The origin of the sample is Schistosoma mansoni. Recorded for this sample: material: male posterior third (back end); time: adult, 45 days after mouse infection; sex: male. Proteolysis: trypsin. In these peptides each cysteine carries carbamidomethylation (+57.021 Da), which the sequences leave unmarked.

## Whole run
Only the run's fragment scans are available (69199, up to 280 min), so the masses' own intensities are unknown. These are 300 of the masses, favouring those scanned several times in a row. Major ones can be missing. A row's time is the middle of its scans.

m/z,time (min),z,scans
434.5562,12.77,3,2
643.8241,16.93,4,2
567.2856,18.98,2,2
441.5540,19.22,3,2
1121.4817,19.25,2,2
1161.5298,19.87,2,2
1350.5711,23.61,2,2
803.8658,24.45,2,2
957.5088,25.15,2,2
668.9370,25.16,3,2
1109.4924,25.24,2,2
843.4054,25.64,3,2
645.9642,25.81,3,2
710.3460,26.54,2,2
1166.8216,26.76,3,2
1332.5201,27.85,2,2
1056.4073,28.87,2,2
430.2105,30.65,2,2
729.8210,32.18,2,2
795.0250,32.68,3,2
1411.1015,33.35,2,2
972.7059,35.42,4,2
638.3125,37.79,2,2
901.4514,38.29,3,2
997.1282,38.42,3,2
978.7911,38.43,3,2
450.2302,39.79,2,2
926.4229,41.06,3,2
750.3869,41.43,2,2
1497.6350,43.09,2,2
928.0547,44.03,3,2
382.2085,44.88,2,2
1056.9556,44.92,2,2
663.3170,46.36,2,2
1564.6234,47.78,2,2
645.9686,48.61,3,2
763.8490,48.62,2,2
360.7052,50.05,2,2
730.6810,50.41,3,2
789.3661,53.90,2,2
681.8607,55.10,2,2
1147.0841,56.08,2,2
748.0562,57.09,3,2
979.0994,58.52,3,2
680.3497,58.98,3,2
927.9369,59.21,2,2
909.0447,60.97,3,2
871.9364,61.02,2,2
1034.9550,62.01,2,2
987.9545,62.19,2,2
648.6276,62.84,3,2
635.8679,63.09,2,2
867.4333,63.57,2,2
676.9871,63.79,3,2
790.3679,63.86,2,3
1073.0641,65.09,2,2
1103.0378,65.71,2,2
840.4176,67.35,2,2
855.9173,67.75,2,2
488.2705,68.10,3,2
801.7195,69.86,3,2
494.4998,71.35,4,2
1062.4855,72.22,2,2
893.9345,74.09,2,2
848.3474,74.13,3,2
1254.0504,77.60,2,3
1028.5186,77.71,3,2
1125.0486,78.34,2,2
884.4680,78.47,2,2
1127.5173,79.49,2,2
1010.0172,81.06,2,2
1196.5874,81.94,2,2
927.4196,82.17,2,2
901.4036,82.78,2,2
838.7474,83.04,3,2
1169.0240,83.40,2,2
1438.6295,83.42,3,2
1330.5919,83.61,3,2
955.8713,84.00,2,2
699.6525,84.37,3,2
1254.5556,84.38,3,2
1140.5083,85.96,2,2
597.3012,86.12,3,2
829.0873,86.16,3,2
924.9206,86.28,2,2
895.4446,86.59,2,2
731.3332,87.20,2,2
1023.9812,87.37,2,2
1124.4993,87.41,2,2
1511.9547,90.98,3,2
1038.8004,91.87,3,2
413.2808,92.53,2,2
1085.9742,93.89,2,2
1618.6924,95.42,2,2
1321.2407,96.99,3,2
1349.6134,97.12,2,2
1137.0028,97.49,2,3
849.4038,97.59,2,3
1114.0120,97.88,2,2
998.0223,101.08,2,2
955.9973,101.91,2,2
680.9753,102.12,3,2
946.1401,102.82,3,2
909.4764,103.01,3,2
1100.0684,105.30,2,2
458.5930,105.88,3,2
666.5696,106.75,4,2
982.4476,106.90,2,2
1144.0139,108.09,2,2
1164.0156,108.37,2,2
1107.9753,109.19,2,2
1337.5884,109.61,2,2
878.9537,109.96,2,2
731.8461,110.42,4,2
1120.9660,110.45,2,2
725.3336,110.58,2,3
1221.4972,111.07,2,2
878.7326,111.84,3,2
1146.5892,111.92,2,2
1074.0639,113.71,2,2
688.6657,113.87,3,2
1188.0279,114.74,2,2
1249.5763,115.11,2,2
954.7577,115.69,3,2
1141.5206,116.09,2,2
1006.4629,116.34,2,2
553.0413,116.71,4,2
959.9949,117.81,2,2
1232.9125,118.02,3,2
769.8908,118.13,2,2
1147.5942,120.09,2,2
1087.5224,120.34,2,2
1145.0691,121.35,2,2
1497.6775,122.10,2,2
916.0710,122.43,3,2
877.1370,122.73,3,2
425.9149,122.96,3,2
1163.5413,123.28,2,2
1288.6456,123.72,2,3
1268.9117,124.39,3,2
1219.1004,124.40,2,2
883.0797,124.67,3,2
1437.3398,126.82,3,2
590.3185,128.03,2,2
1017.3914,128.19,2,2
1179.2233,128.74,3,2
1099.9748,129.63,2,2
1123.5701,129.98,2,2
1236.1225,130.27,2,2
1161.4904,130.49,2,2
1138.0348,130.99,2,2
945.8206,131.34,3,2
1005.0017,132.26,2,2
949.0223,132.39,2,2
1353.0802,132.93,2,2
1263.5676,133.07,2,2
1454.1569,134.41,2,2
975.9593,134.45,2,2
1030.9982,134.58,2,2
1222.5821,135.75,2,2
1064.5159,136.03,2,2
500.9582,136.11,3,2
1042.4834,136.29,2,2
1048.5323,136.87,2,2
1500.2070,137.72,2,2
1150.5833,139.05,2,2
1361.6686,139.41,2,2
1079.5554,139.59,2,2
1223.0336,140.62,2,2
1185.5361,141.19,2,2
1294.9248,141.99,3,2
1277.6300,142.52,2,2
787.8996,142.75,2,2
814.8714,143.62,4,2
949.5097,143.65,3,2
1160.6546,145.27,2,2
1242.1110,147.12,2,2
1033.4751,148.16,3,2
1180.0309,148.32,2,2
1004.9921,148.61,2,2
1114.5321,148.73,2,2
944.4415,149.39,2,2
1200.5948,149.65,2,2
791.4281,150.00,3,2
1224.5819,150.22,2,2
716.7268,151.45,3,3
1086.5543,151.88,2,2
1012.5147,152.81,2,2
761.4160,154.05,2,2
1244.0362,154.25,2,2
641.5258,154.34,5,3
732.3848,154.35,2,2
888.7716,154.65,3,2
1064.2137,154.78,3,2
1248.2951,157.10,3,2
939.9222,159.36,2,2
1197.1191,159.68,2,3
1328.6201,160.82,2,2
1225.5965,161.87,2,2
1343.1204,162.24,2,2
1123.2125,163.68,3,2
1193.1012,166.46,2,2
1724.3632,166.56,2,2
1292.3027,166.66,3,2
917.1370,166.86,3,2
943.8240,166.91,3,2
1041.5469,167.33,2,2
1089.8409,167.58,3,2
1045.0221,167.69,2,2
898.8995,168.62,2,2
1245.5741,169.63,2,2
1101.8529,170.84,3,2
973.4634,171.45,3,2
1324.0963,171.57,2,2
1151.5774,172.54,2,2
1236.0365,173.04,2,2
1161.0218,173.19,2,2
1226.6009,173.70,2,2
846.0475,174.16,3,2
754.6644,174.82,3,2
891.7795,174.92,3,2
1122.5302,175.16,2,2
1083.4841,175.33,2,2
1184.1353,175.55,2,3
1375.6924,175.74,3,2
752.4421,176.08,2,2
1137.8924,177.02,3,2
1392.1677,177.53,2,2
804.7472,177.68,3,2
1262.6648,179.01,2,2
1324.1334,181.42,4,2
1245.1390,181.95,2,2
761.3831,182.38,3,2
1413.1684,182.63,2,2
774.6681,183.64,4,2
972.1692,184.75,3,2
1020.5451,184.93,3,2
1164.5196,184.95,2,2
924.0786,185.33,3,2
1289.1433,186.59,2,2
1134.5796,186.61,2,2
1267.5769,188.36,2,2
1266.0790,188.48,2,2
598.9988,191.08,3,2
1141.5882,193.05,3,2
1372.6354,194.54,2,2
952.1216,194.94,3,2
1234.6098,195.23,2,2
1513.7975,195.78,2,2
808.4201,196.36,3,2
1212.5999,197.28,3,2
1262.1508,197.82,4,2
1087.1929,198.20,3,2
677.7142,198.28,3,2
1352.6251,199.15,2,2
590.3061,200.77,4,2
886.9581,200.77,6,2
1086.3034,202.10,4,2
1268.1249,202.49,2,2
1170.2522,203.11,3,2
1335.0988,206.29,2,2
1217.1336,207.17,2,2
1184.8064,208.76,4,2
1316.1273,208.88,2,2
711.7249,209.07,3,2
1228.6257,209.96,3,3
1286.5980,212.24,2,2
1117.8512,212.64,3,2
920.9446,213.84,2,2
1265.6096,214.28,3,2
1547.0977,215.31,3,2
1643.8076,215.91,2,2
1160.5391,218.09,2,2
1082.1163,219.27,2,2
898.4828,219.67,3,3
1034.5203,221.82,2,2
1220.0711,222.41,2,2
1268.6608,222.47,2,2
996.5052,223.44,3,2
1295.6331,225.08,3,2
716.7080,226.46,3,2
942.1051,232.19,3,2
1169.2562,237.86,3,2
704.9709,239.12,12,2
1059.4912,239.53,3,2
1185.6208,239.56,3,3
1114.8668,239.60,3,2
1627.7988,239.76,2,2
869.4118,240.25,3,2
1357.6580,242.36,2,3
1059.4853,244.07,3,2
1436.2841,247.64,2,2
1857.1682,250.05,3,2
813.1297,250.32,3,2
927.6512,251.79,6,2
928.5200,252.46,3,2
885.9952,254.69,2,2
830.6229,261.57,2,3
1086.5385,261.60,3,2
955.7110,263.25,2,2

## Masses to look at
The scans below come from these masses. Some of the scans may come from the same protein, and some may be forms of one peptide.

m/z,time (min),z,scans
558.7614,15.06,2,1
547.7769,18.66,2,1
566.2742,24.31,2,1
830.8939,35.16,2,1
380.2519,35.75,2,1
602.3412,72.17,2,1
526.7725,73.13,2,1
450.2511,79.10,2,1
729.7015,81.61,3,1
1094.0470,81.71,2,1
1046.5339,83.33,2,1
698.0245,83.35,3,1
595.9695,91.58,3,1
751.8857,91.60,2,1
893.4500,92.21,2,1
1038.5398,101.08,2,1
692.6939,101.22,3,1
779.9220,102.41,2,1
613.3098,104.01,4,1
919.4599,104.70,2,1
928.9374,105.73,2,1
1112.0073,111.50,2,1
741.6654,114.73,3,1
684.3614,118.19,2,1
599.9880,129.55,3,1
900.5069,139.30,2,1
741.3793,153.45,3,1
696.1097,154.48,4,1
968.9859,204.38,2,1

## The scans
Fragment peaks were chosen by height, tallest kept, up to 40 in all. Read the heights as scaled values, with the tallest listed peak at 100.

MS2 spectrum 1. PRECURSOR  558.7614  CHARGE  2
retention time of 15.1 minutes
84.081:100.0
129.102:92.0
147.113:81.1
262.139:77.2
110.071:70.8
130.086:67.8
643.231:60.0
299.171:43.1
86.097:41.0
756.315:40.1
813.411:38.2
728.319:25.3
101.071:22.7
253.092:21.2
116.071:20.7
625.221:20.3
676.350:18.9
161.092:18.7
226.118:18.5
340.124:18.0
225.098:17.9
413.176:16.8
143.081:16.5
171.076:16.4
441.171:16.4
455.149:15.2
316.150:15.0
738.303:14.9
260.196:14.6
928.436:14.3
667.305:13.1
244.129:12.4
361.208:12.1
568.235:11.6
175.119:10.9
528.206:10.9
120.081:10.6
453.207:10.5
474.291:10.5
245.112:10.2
Assignments: 147.113 is y1 | 262.139 is y2 | 361.208 is y3 | 474.291 is y4 | 676.350 is y6 | 813.411 is y7 | 928.436 is y8 | 441.171 is b4 | 528.206 is b5 | 643.231 is b6 | 756.315 is b7 | 129.102 is y1-H2O | 130.086 is y1-NH3 | 244.129 is y2-H2O | 245.112 is y2-NH3 | 171.076 is b2-H2O | 625.221 is b6-H2O | 738.303 is b7-H2O | 161.092 is a2 | 413.176 is a4 | 728.319 is a7 | 225.098 is HS internal | 253.092 is DH internal | 316.150 is SDL internal | 340.124 is DHS internal | 453.207 is HSDL internal | 455.149 is DHSD internal | 84.081 is immonium K-NH3 | 86.097 is immonium L/I | 110.071 is immonium H
Match: STDHSDLVDK, very strong, 99%
Protein: Protein disulfide-isomerase (G4LYC3)

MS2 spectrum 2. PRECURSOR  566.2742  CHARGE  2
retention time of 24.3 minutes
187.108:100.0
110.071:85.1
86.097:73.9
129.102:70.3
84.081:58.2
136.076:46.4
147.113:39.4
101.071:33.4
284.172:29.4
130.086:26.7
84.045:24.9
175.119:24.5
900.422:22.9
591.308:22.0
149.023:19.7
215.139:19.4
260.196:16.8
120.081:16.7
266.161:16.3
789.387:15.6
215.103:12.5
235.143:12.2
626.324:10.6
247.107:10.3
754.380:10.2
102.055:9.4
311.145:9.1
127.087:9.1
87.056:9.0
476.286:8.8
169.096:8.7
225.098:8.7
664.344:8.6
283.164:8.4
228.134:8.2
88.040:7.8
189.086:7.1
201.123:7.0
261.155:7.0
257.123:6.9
Assignments: 147.113 is y1 | 284.172 is y2 | 626.324 is y5 | 789.387 is y6 | 215.103 is b2 | 129.102 is y1-H2O | 130.086 is y1-NH3 | 266.161 is y2-H2O | 900.422 is y7-NH3 | 88.040 is a1 | 187.108 is a2 | 228.134 is VQ internal | 84.045 is immonium Q-NH3 | 84.081 is immonium K-NH3 | 86.097 is immonium L/I | 87.056 is immonium N | 101.071 is immonium Q | 110.071 is immonium H | 136.076 is immonium Y
Match: DVQYDNIHK, very strong, 99%
Protein: Thioredoxin_16 domain-containing protein (A0A3Q0KFR7)

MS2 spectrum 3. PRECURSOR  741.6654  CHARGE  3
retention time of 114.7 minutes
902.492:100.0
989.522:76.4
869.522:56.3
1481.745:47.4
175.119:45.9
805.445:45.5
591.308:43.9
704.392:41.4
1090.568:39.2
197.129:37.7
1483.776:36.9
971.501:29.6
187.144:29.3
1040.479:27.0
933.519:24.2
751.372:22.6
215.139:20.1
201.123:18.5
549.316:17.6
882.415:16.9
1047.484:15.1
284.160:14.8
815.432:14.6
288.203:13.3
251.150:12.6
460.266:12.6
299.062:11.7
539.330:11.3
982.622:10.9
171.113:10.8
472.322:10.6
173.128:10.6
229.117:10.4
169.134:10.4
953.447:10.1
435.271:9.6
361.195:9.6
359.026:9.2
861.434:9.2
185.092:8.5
Assignments: 175.119 is y1 | 549.316 is y4 | 751.372 is y6 | 882.415 is y7 | 953.447 is y8 | 1040.479 is y9
Match: YKPDTNDYSVSAMSDFVQR, strong, 90%
Protein: Protein disulfide-isomerase (G4LYC3)

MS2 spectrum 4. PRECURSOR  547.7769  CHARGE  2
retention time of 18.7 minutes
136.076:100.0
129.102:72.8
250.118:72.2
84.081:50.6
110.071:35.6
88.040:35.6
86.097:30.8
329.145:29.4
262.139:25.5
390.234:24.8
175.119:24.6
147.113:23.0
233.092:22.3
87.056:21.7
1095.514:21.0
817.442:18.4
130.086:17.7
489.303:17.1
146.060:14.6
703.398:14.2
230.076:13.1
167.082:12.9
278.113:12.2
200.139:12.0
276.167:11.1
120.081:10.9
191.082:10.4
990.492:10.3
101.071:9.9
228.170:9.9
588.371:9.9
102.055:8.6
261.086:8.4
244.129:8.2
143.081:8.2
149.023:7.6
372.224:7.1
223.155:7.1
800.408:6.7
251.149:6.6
Assignments: 147.113 is y1 | 262.139 is y2 | 390.234 is y3 | 489.303 is y4 | 588.371 is y5 | 703.398 is y6 | 817.442 is y7 | 278.113 is b2 | 129.102 is y1-H2O | 130.086 is y1-NH3 | 244.129 is y2-H2O | 372.224 is y3-H2O | 800.408 is y7-NH3 | 261.086 is b2-NH3 | 87.056 is a1 | 250.118 is a2 | 228.170 is VK internal | 230.076 is ND internal | 329.145 is NDV internal | 84.081 is immonium K-NH3 | 88.040 is immonium D | 136.076 is immonium Y
Match: NYNDVVKDK, very strong, 99%
Protein: Protein disulfide-isomerase (G4LYC3)

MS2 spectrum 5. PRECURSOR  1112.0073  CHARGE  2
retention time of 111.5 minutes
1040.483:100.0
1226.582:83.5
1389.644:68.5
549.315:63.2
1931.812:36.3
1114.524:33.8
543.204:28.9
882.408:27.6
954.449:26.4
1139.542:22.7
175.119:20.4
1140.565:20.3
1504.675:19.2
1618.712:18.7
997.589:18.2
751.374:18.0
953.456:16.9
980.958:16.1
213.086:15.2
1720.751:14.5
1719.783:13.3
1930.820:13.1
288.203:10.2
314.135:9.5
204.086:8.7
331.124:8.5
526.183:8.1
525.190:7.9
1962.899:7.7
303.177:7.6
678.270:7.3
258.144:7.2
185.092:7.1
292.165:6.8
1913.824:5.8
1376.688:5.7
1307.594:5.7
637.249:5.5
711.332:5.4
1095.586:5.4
The same neutral mass as scan 3, in a different charge state, but 3 min earlier. The peaks in common include that scan's y1, y4, y6, y7, y8 and y9.
Assignments: 175.119 is y1 | 303.177 is y2 | 549.315 is y4 | 751.374 is y6 | 882.408 is y7 | 953.456 is y8 | 1040.483 is y9 | 1139.542 is y10 | 1226.582 is y11 | 1389.644 is y12 | 1504.675 is y13 | 1618.712 is y14 | 292.165 is b2 | 1913.824 is y17-H2O | 185.092 is PD-CO internal | 213.086 is PD internal | 258.144 is VSA internal | 314.135 is PDT internal | 331.124 is DTN internal | 543.204 is PDTND internal
Match: YKPDTNDYSVSAMSDFVQR, very strong, 99%
Protein: Protein disulfide-isomerase (G4LYC3)

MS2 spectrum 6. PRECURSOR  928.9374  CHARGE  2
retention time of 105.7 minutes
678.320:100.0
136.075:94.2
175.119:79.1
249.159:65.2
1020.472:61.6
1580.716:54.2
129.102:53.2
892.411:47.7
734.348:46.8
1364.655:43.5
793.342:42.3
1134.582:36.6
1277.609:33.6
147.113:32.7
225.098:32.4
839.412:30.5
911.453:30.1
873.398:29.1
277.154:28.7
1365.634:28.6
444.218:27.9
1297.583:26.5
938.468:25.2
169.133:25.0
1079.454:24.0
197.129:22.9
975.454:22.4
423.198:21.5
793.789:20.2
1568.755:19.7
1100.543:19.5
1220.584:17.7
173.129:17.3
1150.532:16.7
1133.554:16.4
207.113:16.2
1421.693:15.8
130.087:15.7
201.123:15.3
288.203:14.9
Assignments: 175.119 is y1 | 444.218 is y4 | 678.320 is y6 | 793.342 is y7 | 892.411 is y8 | 1020.472 is y9 | 1133.554 is y10 | 1220.584 is y11 | 1277.609 is y12 | 1364.655 is y13 | 1580.716 is y15 | 277.154 is b2 | 249.159 is a2 | 173.129 is SL-CO internal | 201.123 is SL internal | 136.075 is immonium Y
Match: LYSESGSLQVDSFGPDR, very strong, 99%
Protein: Aminotran_1_2 domain-containing protein (A0A5K4F0J2)

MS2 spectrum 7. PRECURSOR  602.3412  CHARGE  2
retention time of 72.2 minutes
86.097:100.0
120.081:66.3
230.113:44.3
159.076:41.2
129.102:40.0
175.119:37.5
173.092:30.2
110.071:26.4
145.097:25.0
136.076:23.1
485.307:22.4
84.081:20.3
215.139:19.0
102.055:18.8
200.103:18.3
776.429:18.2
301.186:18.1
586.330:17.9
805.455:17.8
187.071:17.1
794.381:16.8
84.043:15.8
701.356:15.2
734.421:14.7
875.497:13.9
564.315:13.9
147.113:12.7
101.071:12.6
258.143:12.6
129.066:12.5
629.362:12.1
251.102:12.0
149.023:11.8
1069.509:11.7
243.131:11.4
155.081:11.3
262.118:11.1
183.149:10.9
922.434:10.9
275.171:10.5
Assignments: 147.113 is y1 | 275.171 is y2 | 485.307 is y4 | 629.362 is y6 | 776.429 is y7 | 875.497 is y8 | 173.092 is b2 | 230.113 is b3 | 129.102 is y1-H2O | 258.143 is y2-NH3 | 155.081 is b2-H2O | 701.356 is b8-H2O | 145.097 is a2 | 129.066 is AG internal | 84.081 is immonium K-NH3 | 86.097 is immonium L/I | 101.071 is immonium Q | 120.081 is immonium F
Match: TAGVVFGSPIQK, very strong, 99%
Protein: Protein disulfide-isomerase (G4LYC3)

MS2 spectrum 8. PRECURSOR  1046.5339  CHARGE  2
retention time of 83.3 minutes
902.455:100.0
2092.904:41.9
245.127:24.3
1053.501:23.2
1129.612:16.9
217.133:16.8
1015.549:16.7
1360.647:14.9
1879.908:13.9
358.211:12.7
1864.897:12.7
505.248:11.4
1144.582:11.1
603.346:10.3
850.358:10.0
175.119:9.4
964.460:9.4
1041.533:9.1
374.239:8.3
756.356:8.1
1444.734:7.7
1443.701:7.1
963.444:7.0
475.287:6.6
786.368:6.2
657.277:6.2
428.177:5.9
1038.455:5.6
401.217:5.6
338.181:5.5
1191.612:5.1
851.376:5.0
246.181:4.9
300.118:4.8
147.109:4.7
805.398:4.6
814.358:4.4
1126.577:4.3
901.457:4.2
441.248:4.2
Assignments: 246.181 is y2 | 374.239 is y4 | 475.287 is y5 | 603.346 is y6 | 805.398 is y8 | 902.455 is y9 | 1015.549 is y10 | 1144.582 is y11 | 1360.647 is y13 | 1864.897 is y17 | 1126.577 is y11-H2O | 1443.701 is y14-CH4SO | 217.133 is PF-CO internal | 245.127 is PF internal | 300.118 is PSD internal | 358.211 is PFL internal | 428.177 is PSDQ internal | 505.248 is PFLM(+15.99) internal
Match: VKPFLM(+15.99)SEEIPSDQTGAVK, very strong, 99%
Protein: Protein disulfide-isomerase (G4LYC3)

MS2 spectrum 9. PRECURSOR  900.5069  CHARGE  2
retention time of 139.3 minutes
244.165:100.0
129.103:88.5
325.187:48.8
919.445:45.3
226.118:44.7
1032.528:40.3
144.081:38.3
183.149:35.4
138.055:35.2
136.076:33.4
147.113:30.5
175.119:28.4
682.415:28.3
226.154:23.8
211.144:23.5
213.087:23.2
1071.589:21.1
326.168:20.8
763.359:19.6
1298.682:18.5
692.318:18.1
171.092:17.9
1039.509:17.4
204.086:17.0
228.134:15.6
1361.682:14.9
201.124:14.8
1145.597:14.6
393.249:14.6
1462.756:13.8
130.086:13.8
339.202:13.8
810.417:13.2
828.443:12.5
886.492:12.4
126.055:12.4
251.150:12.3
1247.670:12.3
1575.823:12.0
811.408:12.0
Assignments: 147.113 is y1 | 244.165 is y2 | 682.415 is y6 | 886.492 is y8 | 1071.589 is y10 | 129.103 is y1-H2O | 130.086 is y1-NH3 | 226.154 is y2-H2O | 325.187 is PIN internal | 326.168 is PDI internal | 136.076 is immonium Y
Match: YKPINLGQGFPDILPK, strong, 90%
Protein: Aminotran_1_2 domain-containing protein (A0A5K4F0J2)

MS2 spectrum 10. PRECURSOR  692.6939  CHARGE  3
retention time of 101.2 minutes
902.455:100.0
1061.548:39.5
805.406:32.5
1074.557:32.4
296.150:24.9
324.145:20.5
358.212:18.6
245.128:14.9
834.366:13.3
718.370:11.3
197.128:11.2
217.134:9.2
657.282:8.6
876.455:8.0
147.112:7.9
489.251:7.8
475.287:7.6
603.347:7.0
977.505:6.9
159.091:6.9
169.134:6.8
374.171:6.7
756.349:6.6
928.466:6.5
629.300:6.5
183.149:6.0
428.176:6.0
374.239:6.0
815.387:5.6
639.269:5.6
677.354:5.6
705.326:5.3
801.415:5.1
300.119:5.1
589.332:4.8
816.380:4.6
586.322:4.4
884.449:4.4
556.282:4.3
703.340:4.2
Against scan 8, this peptide measures about 15.99 Da lighter. Shared peaks include that scan's y4, y5, y6, y8 and y9.
Assignments: 147.112 is y1 | 374.239 is y4 | 475.287 is y5 | 603.347 is y6 | 718.370 is y7 | 805.406 is y8 | 902.455 is y9 | 586.322 is y6-NH3 | 884.449 is y9-H2O | 217.134 is PF-CO internal | 245.128 is PF internal | 300.119 is PSD internal | 358.212 is PFL internal | 428.176 is PSDQ internal | 489.251 is PFLM internal | 705.326 is PFLMSE internal
Match: VKPFLMSEEIPSDQTGAVK, strong, 90%
Protein: Protein disulfide-isomerase (G4LYC3)

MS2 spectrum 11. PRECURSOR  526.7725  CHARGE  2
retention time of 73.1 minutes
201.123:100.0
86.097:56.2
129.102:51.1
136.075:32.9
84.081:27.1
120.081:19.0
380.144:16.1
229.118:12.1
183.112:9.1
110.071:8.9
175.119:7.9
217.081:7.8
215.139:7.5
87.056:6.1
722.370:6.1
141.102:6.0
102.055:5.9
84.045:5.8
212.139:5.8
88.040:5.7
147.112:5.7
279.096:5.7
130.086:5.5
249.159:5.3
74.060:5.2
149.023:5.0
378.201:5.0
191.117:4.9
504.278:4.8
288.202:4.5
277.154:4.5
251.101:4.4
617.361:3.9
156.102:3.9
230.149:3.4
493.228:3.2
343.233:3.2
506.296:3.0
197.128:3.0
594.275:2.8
Assignments: 175.119 is y1 | 288.202 is y2 | 504.278 is y4 | 617.361 is y5 | 84.045 is immonium E-H2O | 86.097 is immonium L/I | 87.056 is immonium N | 102.055 is immonium E | 120.081 is immonium F
Match: SSNFISELR, very strong, 99%
Protein: Thioredoxin_16 domain-containing protein (A0A3Q0KFR7)

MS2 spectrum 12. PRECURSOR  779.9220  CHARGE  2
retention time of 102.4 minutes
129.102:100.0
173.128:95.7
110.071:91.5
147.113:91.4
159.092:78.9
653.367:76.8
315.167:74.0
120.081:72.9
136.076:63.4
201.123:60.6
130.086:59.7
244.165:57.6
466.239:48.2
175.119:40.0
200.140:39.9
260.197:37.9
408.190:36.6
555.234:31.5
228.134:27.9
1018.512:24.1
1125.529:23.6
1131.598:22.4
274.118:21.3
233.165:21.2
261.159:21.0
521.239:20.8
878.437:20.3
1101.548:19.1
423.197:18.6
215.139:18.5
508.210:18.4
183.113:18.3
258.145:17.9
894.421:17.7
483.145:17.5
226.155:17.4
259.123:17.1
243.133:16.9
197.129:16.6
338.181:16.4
Assignments: 147.113 is y1 | 653.367 is y5 | 1018.512 is y8 | 1131.598 is y9 | 201.123 is b2 | 315.167 is b3 | 129.102 is y1-H2O | 130.086 is y1-NH3 | 183.113 is b2-H2O | 173.128 is a2 | 200.140 is LN-CO internal | 228.134 is LN internal | 408.190 is PYF internal | 110.071 is immonium H | 120.081 is immonium F | 136.076 is immonium Y
Match: SLNILNNHPYFVK, very strong, 99%
Protein: Thioredoxin_16 domain-containing protein (A0A3Q0KFR7)

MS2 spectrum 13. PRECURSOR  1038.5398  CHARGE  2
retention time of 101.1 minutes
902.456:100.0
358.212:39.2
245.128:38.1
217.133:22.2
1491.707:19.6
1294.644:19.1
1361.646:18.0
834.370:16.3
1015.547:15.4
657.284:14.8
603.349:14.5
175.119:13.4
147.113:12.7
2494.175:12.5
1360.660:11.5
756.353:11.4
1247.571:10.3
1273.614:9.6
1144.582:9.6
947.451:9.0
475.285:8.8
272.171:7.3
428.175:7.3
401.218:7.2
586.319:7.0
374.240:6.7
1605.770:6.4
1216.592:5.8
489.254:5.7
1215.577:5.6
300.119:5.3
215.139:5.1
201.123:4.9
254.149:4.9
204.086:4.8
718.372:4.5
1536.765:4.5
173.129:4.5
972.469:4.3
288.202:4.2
The same neutral mass as scan 10, in a different charge state and at about the same time. The peaks in common include scan 10's y1, y4, y5, y6, y7 and y9.
Assignments: 147.113 is y1 | 374.240 is y4 | 475.285 is y5 | 603.349 is y6 | 718.372 is y7 | 902.456 is y9 | 1015.547 is y10 | 1144.582 is y11 | 1273.614 is y12 | 1360.660 is y13 | 1491.707 is y14 | 586.319 is y6-NH3 | 217.133 is PF-CO internal | 245.128 is PF internal | 300.119 is PSD internal | 358.212 is PFL internal | 428.175 is PSDQ internal | 489.254 is PFLM internal
Match: VKPFLMSEEIPSDQTGAVK, very strong, 99%
Protein: Protein disulfide-isomerase (G4LYC3)

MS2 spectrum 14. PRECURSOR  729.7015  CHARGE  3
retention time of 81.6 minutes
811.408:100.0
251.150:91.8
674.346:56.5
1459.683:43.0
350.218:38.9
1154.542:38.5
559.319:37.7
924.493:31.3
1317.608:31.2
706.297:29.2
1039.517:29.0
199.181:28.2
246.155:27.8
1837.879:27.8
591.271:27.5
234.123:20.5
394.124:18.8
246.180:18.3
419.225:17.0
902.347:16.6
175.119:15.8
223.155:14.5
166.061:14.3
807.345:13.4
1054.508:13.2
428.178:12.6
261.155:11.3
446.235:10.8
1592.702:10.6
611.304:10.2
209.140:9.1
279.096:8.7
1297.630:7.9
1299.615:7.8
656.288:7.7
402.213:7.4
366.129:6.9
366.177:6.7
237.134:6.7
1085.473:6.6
Assignments: 246.180 is y2 | 611.304 is y5 | 811.408 is y7 | 1054.508 is y9 | 1297.630 is y11 | 1837.879 is y16 | 251.150 is b2 | 350.218 is b3 | 223.155 is a2 | 366.129 is SYD internal | 428.178 is PSNE internal | 656.288 is PSNELD internal
Match: LHVPSNELDKNESLSYDVK, strong, 90%
Protein: Aminotran_1_2 domain-containing protein (A0A5K4F0J2)
Likely co-fragmented peptide: AAYDDLHDLAEAR/2 at m/z 730.34, with 175.119 is y1 | 246.155 is y2 | 446.235 is y4 | 559.319 is y5 | 674.346 is y6 | 924.493 is y8 | 1039.517 is y9 | 1154.542 is y10 | 1317.608 is y11

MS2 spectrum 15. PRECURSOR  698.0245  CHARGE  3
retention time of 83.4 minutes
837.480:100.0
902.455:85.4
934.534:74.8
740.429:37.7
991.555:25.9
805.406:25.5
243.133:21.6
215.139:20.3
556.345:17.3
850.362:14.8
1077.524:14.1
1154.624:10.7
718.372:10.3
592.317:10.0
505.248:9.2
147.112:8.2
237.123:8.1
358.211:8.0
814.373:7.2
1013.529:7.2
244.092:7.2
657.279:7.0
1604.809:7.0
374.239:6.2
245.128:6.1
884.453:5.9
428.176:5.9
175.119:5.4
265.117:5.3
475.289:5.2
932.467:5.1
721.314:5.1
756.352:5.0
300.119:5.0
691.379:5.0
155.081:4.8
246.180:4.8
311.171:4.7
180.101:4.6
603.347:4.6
Same neutral mass as scan 8, at another charge and at about the same time. The peaks in common include that scan's y2, y4, y5, y6, y8 and y9.
Assignments: 147.112 is y1 | 246.180 is y2 | 374.239 is y4 | 475.289 is y5 | 603.347 is y6 | 718.372 is y7 | 805.406 is y8 | 902.455 is y9 | 1077.524 is b9 | 884.453 is y9-H2O | 1013.529 is b9-CH4SO | 300.119 is PSD internal | 358.211 is PFL internal | 428.176 is PSDQ internal | 505.248 is PFLM(+15.99) internal
Match: VKPFLM(+15.99)SEEIPSDQTGAVK, very strong, 99%
Protein: Protein disulfide-isomerase (G4LYC3)

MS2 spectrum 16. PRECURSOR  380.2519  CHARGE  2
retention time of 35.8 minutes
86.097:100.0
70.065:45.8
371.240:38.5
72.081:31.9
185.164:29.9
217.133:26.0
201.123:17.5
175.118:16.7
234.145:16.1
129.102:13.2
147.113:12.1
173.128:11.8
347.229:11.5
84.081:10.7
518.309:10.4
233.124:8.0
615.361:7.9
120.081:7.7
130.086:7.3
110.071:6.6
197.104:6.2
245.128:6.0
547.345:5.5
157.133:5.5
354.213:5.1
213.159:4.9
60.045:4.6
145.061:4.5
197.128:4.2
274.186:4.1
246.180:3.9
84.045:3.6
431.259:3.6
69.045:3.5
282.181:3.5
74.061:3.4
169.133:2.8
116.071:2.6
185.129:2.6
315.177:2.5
Assignments: 147.113 is y1 | 234.145 is y2 | 347.229 is y3 | 547.345 is y5 | 213.159 is b2 | 129.102 is y1-H2O | 130.086 is y1-NH3 | 185.164 is a2 | 173.128 is VT-CO internal | 201.123 is VT internal | 60.045 is immonium S | 72.081 is immonium V | 74.061 is immonium T | 84.081 is immonium K-NH3 | 86.097 is immonium L/I
Match: LVTVLSK, weak, 50%
Protein: Aminotran_1_2 domain-containing protein (A0A5K4F0J2), if the peptide is right

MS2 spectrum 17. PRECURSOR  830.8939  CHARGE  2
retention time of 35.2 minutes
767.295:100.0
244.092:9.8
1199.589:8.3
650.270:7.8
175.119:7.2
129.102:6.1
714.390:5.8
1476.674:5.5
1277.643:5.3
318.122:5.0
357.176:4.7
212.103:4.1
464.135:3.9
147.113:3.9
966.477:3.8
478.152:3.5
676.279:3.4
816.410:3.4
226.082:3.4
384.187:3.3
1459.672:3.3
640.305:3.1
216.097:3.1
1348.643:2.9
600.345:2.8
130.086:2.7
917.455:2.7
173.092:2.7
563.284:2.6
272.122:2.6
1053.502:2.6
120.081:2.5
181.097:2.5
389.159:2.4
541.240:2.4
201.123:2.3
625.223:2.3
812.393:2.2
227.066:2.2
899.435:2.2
Assignments: 541.240 is y5 | 640.305 is y6 | 812.393 is y8 | 899.435 is y9 | 173.092 is b2
Match: ATISTNSSSATVNSSHP, strong, 90%
Protein: Vesicle transport through interaction with t-SNAREs homolog 1A (A0A3Q0KH96)

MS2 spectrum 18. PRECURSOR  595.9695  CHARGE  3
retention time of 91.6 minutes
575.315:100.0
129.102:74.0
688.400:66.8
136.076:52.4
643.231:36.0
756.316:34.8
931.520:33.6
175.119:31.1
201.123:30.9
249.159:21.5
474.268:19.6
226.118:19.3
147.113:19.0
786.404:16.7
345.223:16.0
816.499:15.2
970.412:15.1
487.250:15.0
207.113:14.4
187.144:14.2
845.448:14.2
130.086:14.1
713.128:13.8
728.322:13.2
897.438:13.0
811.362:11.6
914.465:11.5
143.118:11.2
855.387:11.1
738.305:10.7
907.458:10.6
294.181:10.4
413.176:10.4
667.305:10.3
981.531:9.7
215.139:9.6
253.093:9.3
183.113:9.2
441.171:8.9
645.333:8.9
Relative to scan 1, this peptide measures about 669.38 Da heavier. The peaks in common include scan 1's b4, b6 and b7. Shifted by that mass: scan 1's y1 to 816.499 (y7 here), y2 to 931.520 (y8 here).
Assignments: 175.119 is y1 | 345.223 is y3 | 474.268 is y4 | 575.315 is y5 | 688.400 is y6 | 816.499 is y7 | 931.520 is y8 | 441.171 is b4 | 643.231 is b6 | 756.316 is b7 | 855.387 is b8 | 970.412 is b9 | 738.305 is b7-H2O | 413.176 is a4 | 728.322 is a7 | 187.144 is LT-CO internal | 215.139 is LT internal | 253.093 is DH internal
Match: STDHSDLVDKLTEVAR, very strong, 99%
Protein: Protein disulfide-isomerase (G4LYC3)

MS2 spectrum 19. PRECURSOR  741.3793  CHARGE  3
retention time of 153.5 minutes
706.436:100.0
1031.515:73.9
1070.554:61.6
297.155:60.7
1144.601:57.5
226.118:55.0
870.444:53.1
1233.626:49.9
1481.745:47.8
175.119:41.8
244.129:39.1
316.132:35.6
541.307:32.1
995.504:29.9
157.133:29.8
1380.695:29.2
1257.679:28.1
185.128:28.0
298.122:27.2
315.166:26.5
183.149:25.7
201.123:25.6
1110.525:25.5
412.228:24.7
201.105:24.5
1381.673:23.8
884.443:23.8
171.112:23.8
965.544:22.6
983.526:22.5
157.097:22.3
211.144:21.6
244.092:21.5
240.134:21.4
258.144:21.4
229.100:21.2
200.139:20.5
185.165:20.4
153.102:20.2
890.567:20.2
Assignments: 541.307 is y5 | 870.444 is y8 | 983.526 is y9 | 1070.554 is y10 | 1233.626 is y11 | 1380.695 is y12 | 157.097 is b2 | 244.129 is b3 | 315.166 is b4 | 226.118 is b3-H2O | 297.155 is b4-H2O | 240.134 is VSA-H2O internal | 258.144 is VSA internal | 298.122 is PMS-H2O internal | 316.132 is PMS internal
Match: GVSAIPMSVFYSISNQHLGSK, strong, 90%
Protein: Aminotran_1_2 domain-containing protein (A0A5K4F0J2)

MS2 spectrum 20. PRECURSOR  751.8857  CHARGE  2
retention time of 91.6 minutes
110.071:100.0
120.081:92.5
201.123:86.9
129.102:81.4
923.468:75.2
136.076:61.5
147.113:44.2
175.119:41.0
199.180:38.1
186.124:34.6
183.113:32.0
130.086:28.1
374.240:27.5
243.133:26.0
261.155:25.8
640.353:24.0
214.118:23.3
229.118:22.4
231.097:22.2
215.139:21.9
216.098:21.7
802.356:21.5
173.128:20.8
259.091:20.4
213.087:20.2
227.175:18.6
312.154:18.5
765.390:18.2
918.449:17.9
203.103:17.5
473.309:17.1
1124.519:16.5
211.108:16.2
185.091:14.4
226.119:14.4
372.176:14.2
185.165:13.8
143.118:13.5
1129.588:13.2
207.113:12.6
Assignments: 147.113 is y1 | 261.155 is y2 | 374.240 is y3 | 473.309 is y4 | 229.118 is b2 | 129.102 is y1-H2O | 130.086 is y1-NH3 | 211.108 is b2-H2O | 312.154 is b3-H2O | 201.123 is a2
Match: EVTEEDDVLVLNK, strong, 90%
Protein: Protein disulfide-isomerase (G4LYC3)

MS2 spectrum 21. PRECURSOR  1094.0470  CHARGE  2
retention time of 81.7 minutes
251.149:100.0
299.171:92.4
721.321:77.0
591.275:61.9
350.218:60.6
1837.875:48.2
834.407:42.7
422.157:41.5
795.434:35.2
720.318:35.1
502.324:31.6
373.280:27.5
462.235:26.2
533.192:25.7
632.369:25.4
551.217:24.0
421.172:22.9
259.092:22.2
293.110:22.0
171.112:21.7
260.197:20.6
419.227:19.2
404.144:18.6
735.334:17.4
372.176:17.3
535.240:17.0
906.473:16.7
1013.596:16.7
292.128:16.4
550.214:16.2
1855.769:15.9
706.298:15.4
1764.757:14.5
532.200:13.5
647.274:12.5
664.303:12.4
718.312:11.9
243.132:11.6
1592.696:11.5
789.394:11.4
Same neutral mass as scan 14, in a different charge state and at about the same time. Recurring here: scan 14's b2, b3 and y16.
Assignments: 1837.875 is y16 | 251.149 is b2 | 350.218 is b3
Match: LHVPSNELDKNESLSYDVK, weak, 60%
Protein: Aminotran_1_2 domain-containing protein (A0A5K4F0J2), if the peptide is right

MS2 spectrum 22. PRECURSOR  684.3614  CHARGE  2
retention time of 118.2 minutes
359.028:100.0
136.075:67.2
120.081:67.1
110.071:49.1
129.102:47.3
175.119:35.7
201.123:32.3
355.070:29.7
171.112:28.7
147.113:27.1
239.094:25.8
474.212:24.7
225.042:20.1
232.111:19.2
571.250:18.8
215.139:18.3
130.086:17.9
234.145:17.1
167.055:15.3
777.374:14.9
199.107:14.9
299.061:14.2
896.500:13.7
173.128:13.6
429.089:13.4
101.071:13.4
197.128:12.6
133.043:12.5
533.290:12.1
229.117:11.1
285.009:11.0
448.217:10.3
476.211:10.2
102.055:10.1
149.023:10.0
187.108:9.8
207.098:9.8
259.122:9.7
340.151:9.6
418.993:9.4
Assignments: 147.113 is y1 | 234.145 is y2 | 533.290 is y5 | 199.107 is b2 | 476.211 is b5 | 129.102 is y1-H2O | 130.086 is y1-NH3 | 171.112 is a2 | 448.217 is a5 | 120.081 is immonium F | 136.075 is immonium Y
Match: PTGGYFLVADISK, moderate, 75%
Protein: Aminotran_1_2 domain-containing protein (A0A5K4F0J2), if the peptide is right

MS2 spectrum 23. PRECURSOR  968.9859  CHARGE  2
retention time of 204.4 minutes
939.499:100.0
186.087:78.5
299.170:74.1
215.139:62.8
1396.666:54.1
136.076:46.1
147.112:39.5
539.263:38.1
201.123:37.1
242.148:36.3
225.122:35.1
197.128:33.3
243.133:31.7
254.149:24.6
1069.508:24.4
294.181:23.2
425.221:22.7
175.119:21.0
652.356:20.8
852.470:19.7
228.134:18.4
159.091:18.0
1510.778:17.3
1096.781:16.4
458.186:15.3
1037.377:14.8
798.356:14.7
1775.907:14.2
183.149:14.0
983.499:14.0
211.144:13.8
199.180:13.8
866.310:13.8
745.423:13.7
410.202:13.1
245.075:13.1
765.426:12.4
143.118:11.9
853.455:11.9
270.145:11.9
Assignments: 147.112 is y1 | 294.181 is y2 | 425.221 is y3 | 539.263 is y4 | 652.356 is y5 | 765.426 is y6 | 852.470 is y7 | 939.499 is y8 | 1396.666 is y12 | 243.133 is b2 | 225.122 is b2-H2O | 410.202 is b4-H2O | 215.139 is a2 | 186.087 is GQ internal | 201.123 is IS internal | 228.134 is NI internal | 242.148 is QL internal | 299.170 is LGQ internal | 458.186 is LDDN internal
Match: ELGQLDDNISSLLNMFK, very strong, 99%
Protein: Thioredoxin_16 domain-containing protein (A0A3Q0KFR7)

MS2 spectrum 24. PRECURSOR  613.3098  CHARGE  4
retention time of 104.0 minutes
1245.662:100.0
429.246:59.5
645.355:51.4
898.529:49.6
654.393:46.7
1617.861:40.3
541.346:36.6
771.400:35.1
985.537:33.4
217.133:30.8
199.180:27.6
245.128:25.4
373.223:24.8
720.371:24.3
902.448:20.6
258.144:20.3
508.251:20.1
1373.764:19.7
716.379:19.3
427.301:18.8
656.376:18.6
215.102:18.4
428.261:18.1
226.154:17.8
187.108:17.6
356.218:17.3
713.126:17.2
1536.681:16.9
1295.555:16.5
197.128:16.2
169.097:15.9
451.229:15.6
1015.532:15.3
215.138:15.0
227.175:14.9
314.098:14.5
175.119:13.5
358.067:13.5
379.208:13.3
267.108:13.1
Assignments: 429.246 is y4 | 654.393 is y6 | 898.529 is y8 | 985.537 is y9 | 1245.662 is y11 | 1373.764 is y12 | 1617.861 is y14 | 215.102 is b2 | 187.108 is a2 | 373.223 is PFK internal | 720.371 is PFKPYS internal
Match: VDSSDESIPFKPYSPFPKPQGK, strong, 90%
Protein: Putative nadh-plastoquinone oxidoreductase (G4V5Q1)

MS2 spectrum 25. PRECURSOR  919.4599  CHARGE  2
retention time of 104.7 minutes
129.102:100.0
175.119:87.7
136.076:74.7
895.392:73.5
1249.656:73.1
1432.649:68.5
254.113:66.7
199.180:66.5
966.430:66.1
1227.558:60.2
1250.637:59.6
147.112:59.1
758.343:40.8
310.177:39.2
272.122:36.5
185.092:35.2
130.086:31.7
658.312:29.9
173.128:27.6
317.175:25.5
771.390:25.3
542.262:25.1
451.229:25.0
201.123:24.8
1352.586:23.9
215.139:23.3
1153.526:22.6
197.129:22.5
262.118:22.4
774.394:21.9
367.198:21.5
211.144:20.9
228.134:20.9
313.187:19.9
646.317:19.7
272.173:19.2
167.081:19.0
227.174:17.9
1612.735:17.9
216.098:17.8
Assignments: 147.112 is y1 | 310.177 is y2 | 542.262 is y4 | 758.343 is y6 | 895.392 is y7 | 966.430 is y8 | 1227.558 is y10 | 227.174 is b2 | 129.102 is y1-H2O | 130.086 is y1-NH3 | 199.180 is a2 | 254.113 is PSS-H2O internal | 272.122 is PSS internal | 646.317 is PSSINF internal | 136.076 is immonium Y
Match: LIPSSINFAHTDTMYK, very strong, 99%
Protein: Thioredoxin_16 domain-containing protein (A0A3Q0KFR7)

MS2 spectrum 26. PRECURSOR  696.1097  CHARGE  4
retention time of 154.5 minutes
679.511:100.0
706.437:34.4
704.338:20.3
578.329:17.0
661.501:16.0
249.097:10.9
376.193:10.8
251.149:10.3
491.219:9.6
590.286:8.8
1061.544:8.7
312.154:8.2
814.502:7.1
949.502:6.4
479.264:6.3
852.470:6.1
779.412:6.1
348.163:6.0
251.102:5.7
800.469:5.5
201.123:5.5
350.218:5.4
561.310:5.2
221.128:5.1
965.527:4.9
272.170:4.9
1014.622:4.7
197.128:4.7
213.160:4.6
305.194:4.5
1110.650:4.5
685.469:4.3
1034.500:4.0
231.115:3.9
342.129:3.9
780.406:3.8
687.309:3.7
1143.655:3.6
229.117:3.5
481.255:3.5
Assignments: 376.193 is y3 | 491.219 is y4 | 590.286 is y5 | 704.338 is y6 | 251.149 is b2 | 350.218 is b3 | 479.264 is b4 | 578.329 is b5 | 687.309 is y6-NH3 | 312.154 is PVD internal | 342.129 is PED internal
Match: LHVEVPVDPVYKPEDLFVNVDSNR at M+1, strong, 85%
Protein: a variant or close relative of Major egg antigen (P12812)

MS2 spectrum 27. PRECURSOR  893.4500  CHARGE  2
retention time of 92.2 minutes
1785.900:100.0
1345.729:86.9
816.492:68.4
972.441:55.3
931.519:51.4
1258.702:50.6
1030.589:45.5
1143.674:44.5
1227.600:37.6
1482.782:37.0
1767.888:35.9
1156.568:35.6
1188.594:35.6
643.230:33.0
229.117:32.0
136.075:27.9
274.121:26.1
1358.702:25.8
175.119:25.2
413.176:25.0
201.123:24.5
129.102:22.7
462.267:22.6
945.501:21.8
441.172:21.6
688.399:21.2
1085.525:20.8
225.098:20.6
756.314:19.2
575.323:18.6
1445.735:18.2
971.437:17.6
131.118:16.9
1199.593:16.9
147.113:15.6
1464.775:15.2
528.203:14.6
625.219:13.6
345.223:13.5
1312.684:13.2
The same neutral mass as scan 18, at another charge. Recurring here: scan 18's b6, b7, y1, y3, y5, y6, y7 and y8.
Assignments: 175.119 is y1 | 345.223 is y3 | 575.323 is y5 | 688.399 is y6 | 816.492 is y7 | 931.519 is y8 | 1030.589 is y9 | 1143.674 is y10 | 1258.702 is y11 | 1345.729 is y12 | 1482.782 is y13 | 441.172 is b4 | 528.203 is b5 | 643.230 is b6 | 756.314 is b7 | 1464.775 is y13-H2O | 625.219 is b6-H2O | 413.176 is a4 | 1785.900 is parent | 201.123 is DL-CO internal | 225.098 is HS internal | 229.117 is DL internal
Match: STDHSDLVDKLTEVAR, very strong, 99%
Protein: Protein disulfide-isomerase (G4LYC3)

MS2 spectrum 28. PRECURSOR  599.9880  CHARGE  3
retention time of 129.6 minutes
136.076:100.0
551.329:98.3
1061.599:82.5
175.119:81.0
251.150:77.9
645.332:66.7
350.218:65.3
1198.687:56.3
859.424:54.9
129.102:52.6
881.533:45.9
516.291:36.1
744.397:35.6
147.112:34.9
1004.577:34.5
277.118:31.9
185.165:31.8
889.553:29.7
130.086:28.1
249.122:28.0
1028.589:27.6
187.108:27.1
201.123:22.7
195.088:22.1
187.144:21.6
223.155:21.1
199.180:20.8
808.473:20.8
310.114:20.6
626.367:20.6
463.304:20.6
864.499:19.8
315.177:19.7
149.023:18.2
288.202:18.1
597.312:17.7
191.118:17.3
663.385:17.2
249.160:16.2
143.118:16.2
Assignments: 175.119 is y1 | 288.202 is y2 | 516.291 is y4 | 645.332 is y5 | 744.397 is y6 | 859.424 is y7 | 251.150 is b2 | 350.218 is b3 | 463.304 is b4 | 626.367 is b5 | 223.155 is a2 | 136.076 is immonium Y
Match: LHVIYVDVDVENNLR, very strong, 99%
Protein: Protein disulfide-isomerase (G4LYC3)

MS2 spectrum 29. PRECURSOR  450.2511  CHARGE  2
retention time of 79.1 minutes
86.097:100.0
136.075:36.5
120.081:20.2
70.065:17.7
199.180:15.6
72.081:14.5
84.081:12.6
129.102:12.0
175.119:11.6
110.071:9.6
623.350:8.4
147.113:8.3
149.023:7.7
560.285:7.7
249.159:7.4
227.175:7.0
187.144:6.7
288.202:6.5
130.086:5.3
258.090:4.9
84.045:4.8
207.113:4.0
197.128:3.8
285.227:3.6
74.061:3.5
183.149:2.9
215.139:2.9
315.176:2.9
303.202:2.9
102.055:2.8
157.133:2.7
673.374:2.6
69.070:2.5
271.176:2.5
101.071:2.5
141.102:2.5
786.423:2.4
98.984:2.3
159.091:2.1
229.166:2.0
Assignments: 175.119 is y1 | 288.202 is y2 | 623.350 is y5 | 786.423 is y6 | 271.176 is y2-NH3 | 249.159 is a2 | 74.061 is immonium T | 86.097 is immonium L/I | 120.081 is immonium F | 136.075 is immonium Y
Match: LYTSFLR, strong, 95%
Protein: Aminotran_1_2 domain-containing protein (A0A5K4F0J2)

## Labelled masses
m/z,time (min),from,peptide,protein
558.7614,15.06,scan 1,STDHSDLVDK,Protein disulfide-isomerase (G4LYC3)
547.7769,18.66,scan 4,NYNDVVKDK,Protein disulfide-isomerase (G4LYC3)
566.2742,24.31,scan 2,DVQYDNIHK,Thioredoxin_16 domain-containing protein (A0A3Q0KFR7)
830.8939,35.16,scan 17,ATISTNSSSATVNSSHP,Vesicle transport through interaction with t-SNAREs homolog 1A (A0A3Q0KH96)
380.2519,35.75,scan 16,LVTVLSK (only a guess),"Aminotran_1_2 domain-containing protein (A0A5K4F0J2), if the peptide is right"
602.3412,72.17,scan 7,TAGVVFGSPIQK,Protein disulfide-isomerase (G4LYC3)
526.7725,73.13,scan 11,SSNFISELR,Thioredoxin_16 domain-containing protein (A0A3Q0KFR7)
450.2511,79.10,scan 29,LYTSFLR,Aminotran_1_2 domain-containing protein (A0A5K4F0J2)
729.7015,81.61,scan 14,LHVPSNELDKNESLSYDVK,Aminotran_1_2 domain-containing protein (A0A5K4F0J2)
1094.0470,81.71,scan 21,LHVPSNELDKNESLSYDVK (uncertain),"Aminotran_1_2 domain-containing protein (A0A5K4F0J2), if the peptide is right"
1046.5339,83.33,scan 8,VKPFLM(+15.99)SEEIPSDQTGAVK,Protein disulfide-isomerase (G4LYC3)
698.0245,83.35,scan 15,VKPFLM(+15.99)SEEIPSDQTGAVK,Protein disulfide-isomerase (G4LYC3)
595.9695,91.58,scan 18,STDHSDLVDKLTEVAR,Protein disulfide-isomerase (G4LYC3)
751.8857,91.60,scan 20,EVTEEDDVLVLNK,Protein disulfide-isomerase (G4LYC3)
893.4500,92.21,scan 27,STDHSDLVDKLTEVAR,Protein disulfide-isomerase (G4LYC3)
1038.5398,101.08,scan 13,VKPFLMSEEIPSDQTGAVK,Protein disulfide-isomerase (G4LYC3)
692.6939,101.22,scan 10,VKPFLMSEEIPSDQTGAVK,Protein disulfide-isomerase (G4LYC3)
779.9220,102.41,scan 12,SLNILNNHPYFVK,Thioredoxin_16 domain-containing protein (A0A3Q0KFR7)
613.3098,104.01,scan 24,VDSSDESIPFKPYSPFPKPQGK,Putative nadh-plastoquinone oxidoreductase (G4V5Q1)
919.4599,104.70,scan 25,LIPSSINFAHTDTMYK,Thioredoxin_16 domain-containing protein (A0A3Q0KFR7)
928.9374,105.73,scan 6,LYSESGSLQVDSFGPDR,Aminotran_1_2 domain-containing protein (A0A5K4F0J2)
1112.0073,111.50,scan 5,YKPDTNDYSVSAMSDFVQR,Protein disulfide-isomerase (G4LYC3)
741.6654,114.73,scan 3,YKPDTNDYSVSAMSDFVQR,Protein disulfide-isomerase (G4LYC3)
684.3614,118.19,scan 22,PTGGYFLVADISK (uncertain),"Aminotran_1_2 domain-containing protein (A0A5K4F0J2), if the peptide is right"
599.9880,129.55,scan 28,LHVIYVDVDVENNLR,Protein disulfide-isomerase (G4LYC3)
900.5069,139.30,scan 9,YKPINLGQGFPDILPK,Aminotran_1_2 domain-containing protein (A0A5K4F0J2)
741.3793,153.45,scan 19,GVSAIPMSVFYSISNQHLGSK,Aminotran_1_2 domain-containing protein (A0A5K4F0J2)
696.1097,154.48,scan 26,LHVEVPVDPVYKPEDLFVNVDSNR at M+1,a variant or close relative of Major egg antigen (P12812)
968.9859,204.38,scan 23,ELGQLDDNISSLLNMFK,Thioredoxin_16 domain-containing protein (A0A3Q0KFR7)

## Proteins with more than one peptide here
- Scans 1, 3, 4, 5, 7, 8, 10, 13, 15, 18, 20, 27 and 28: 8 peptides of Protein disulfide-isomerase (G4LYC3). These scans cover residues 18-30, 240-251, 260-275, 281-295, 322-340, 346-364 and 370-378 of its 482 residues.
- Scans 2, 11, 12, 23 and 25: 5 peptides of Thioredoxin_16 domain-containing protein (A0A3Q0KFR7). These scans cover residues 7-22, 60-76, 95-103, 123-131 and 331-343 of its 391 residues.
- Scans 6, 9, 14, 19 and 29: 5 peptides of Aminotran_1_2 domain-containing protein (A0A5K4F0J2). These scans cover residues 26-41, 79-85, 90-106, 366-384 and 394-414 of its 437 residues. Scans 16, 21 and 22 may belong here too.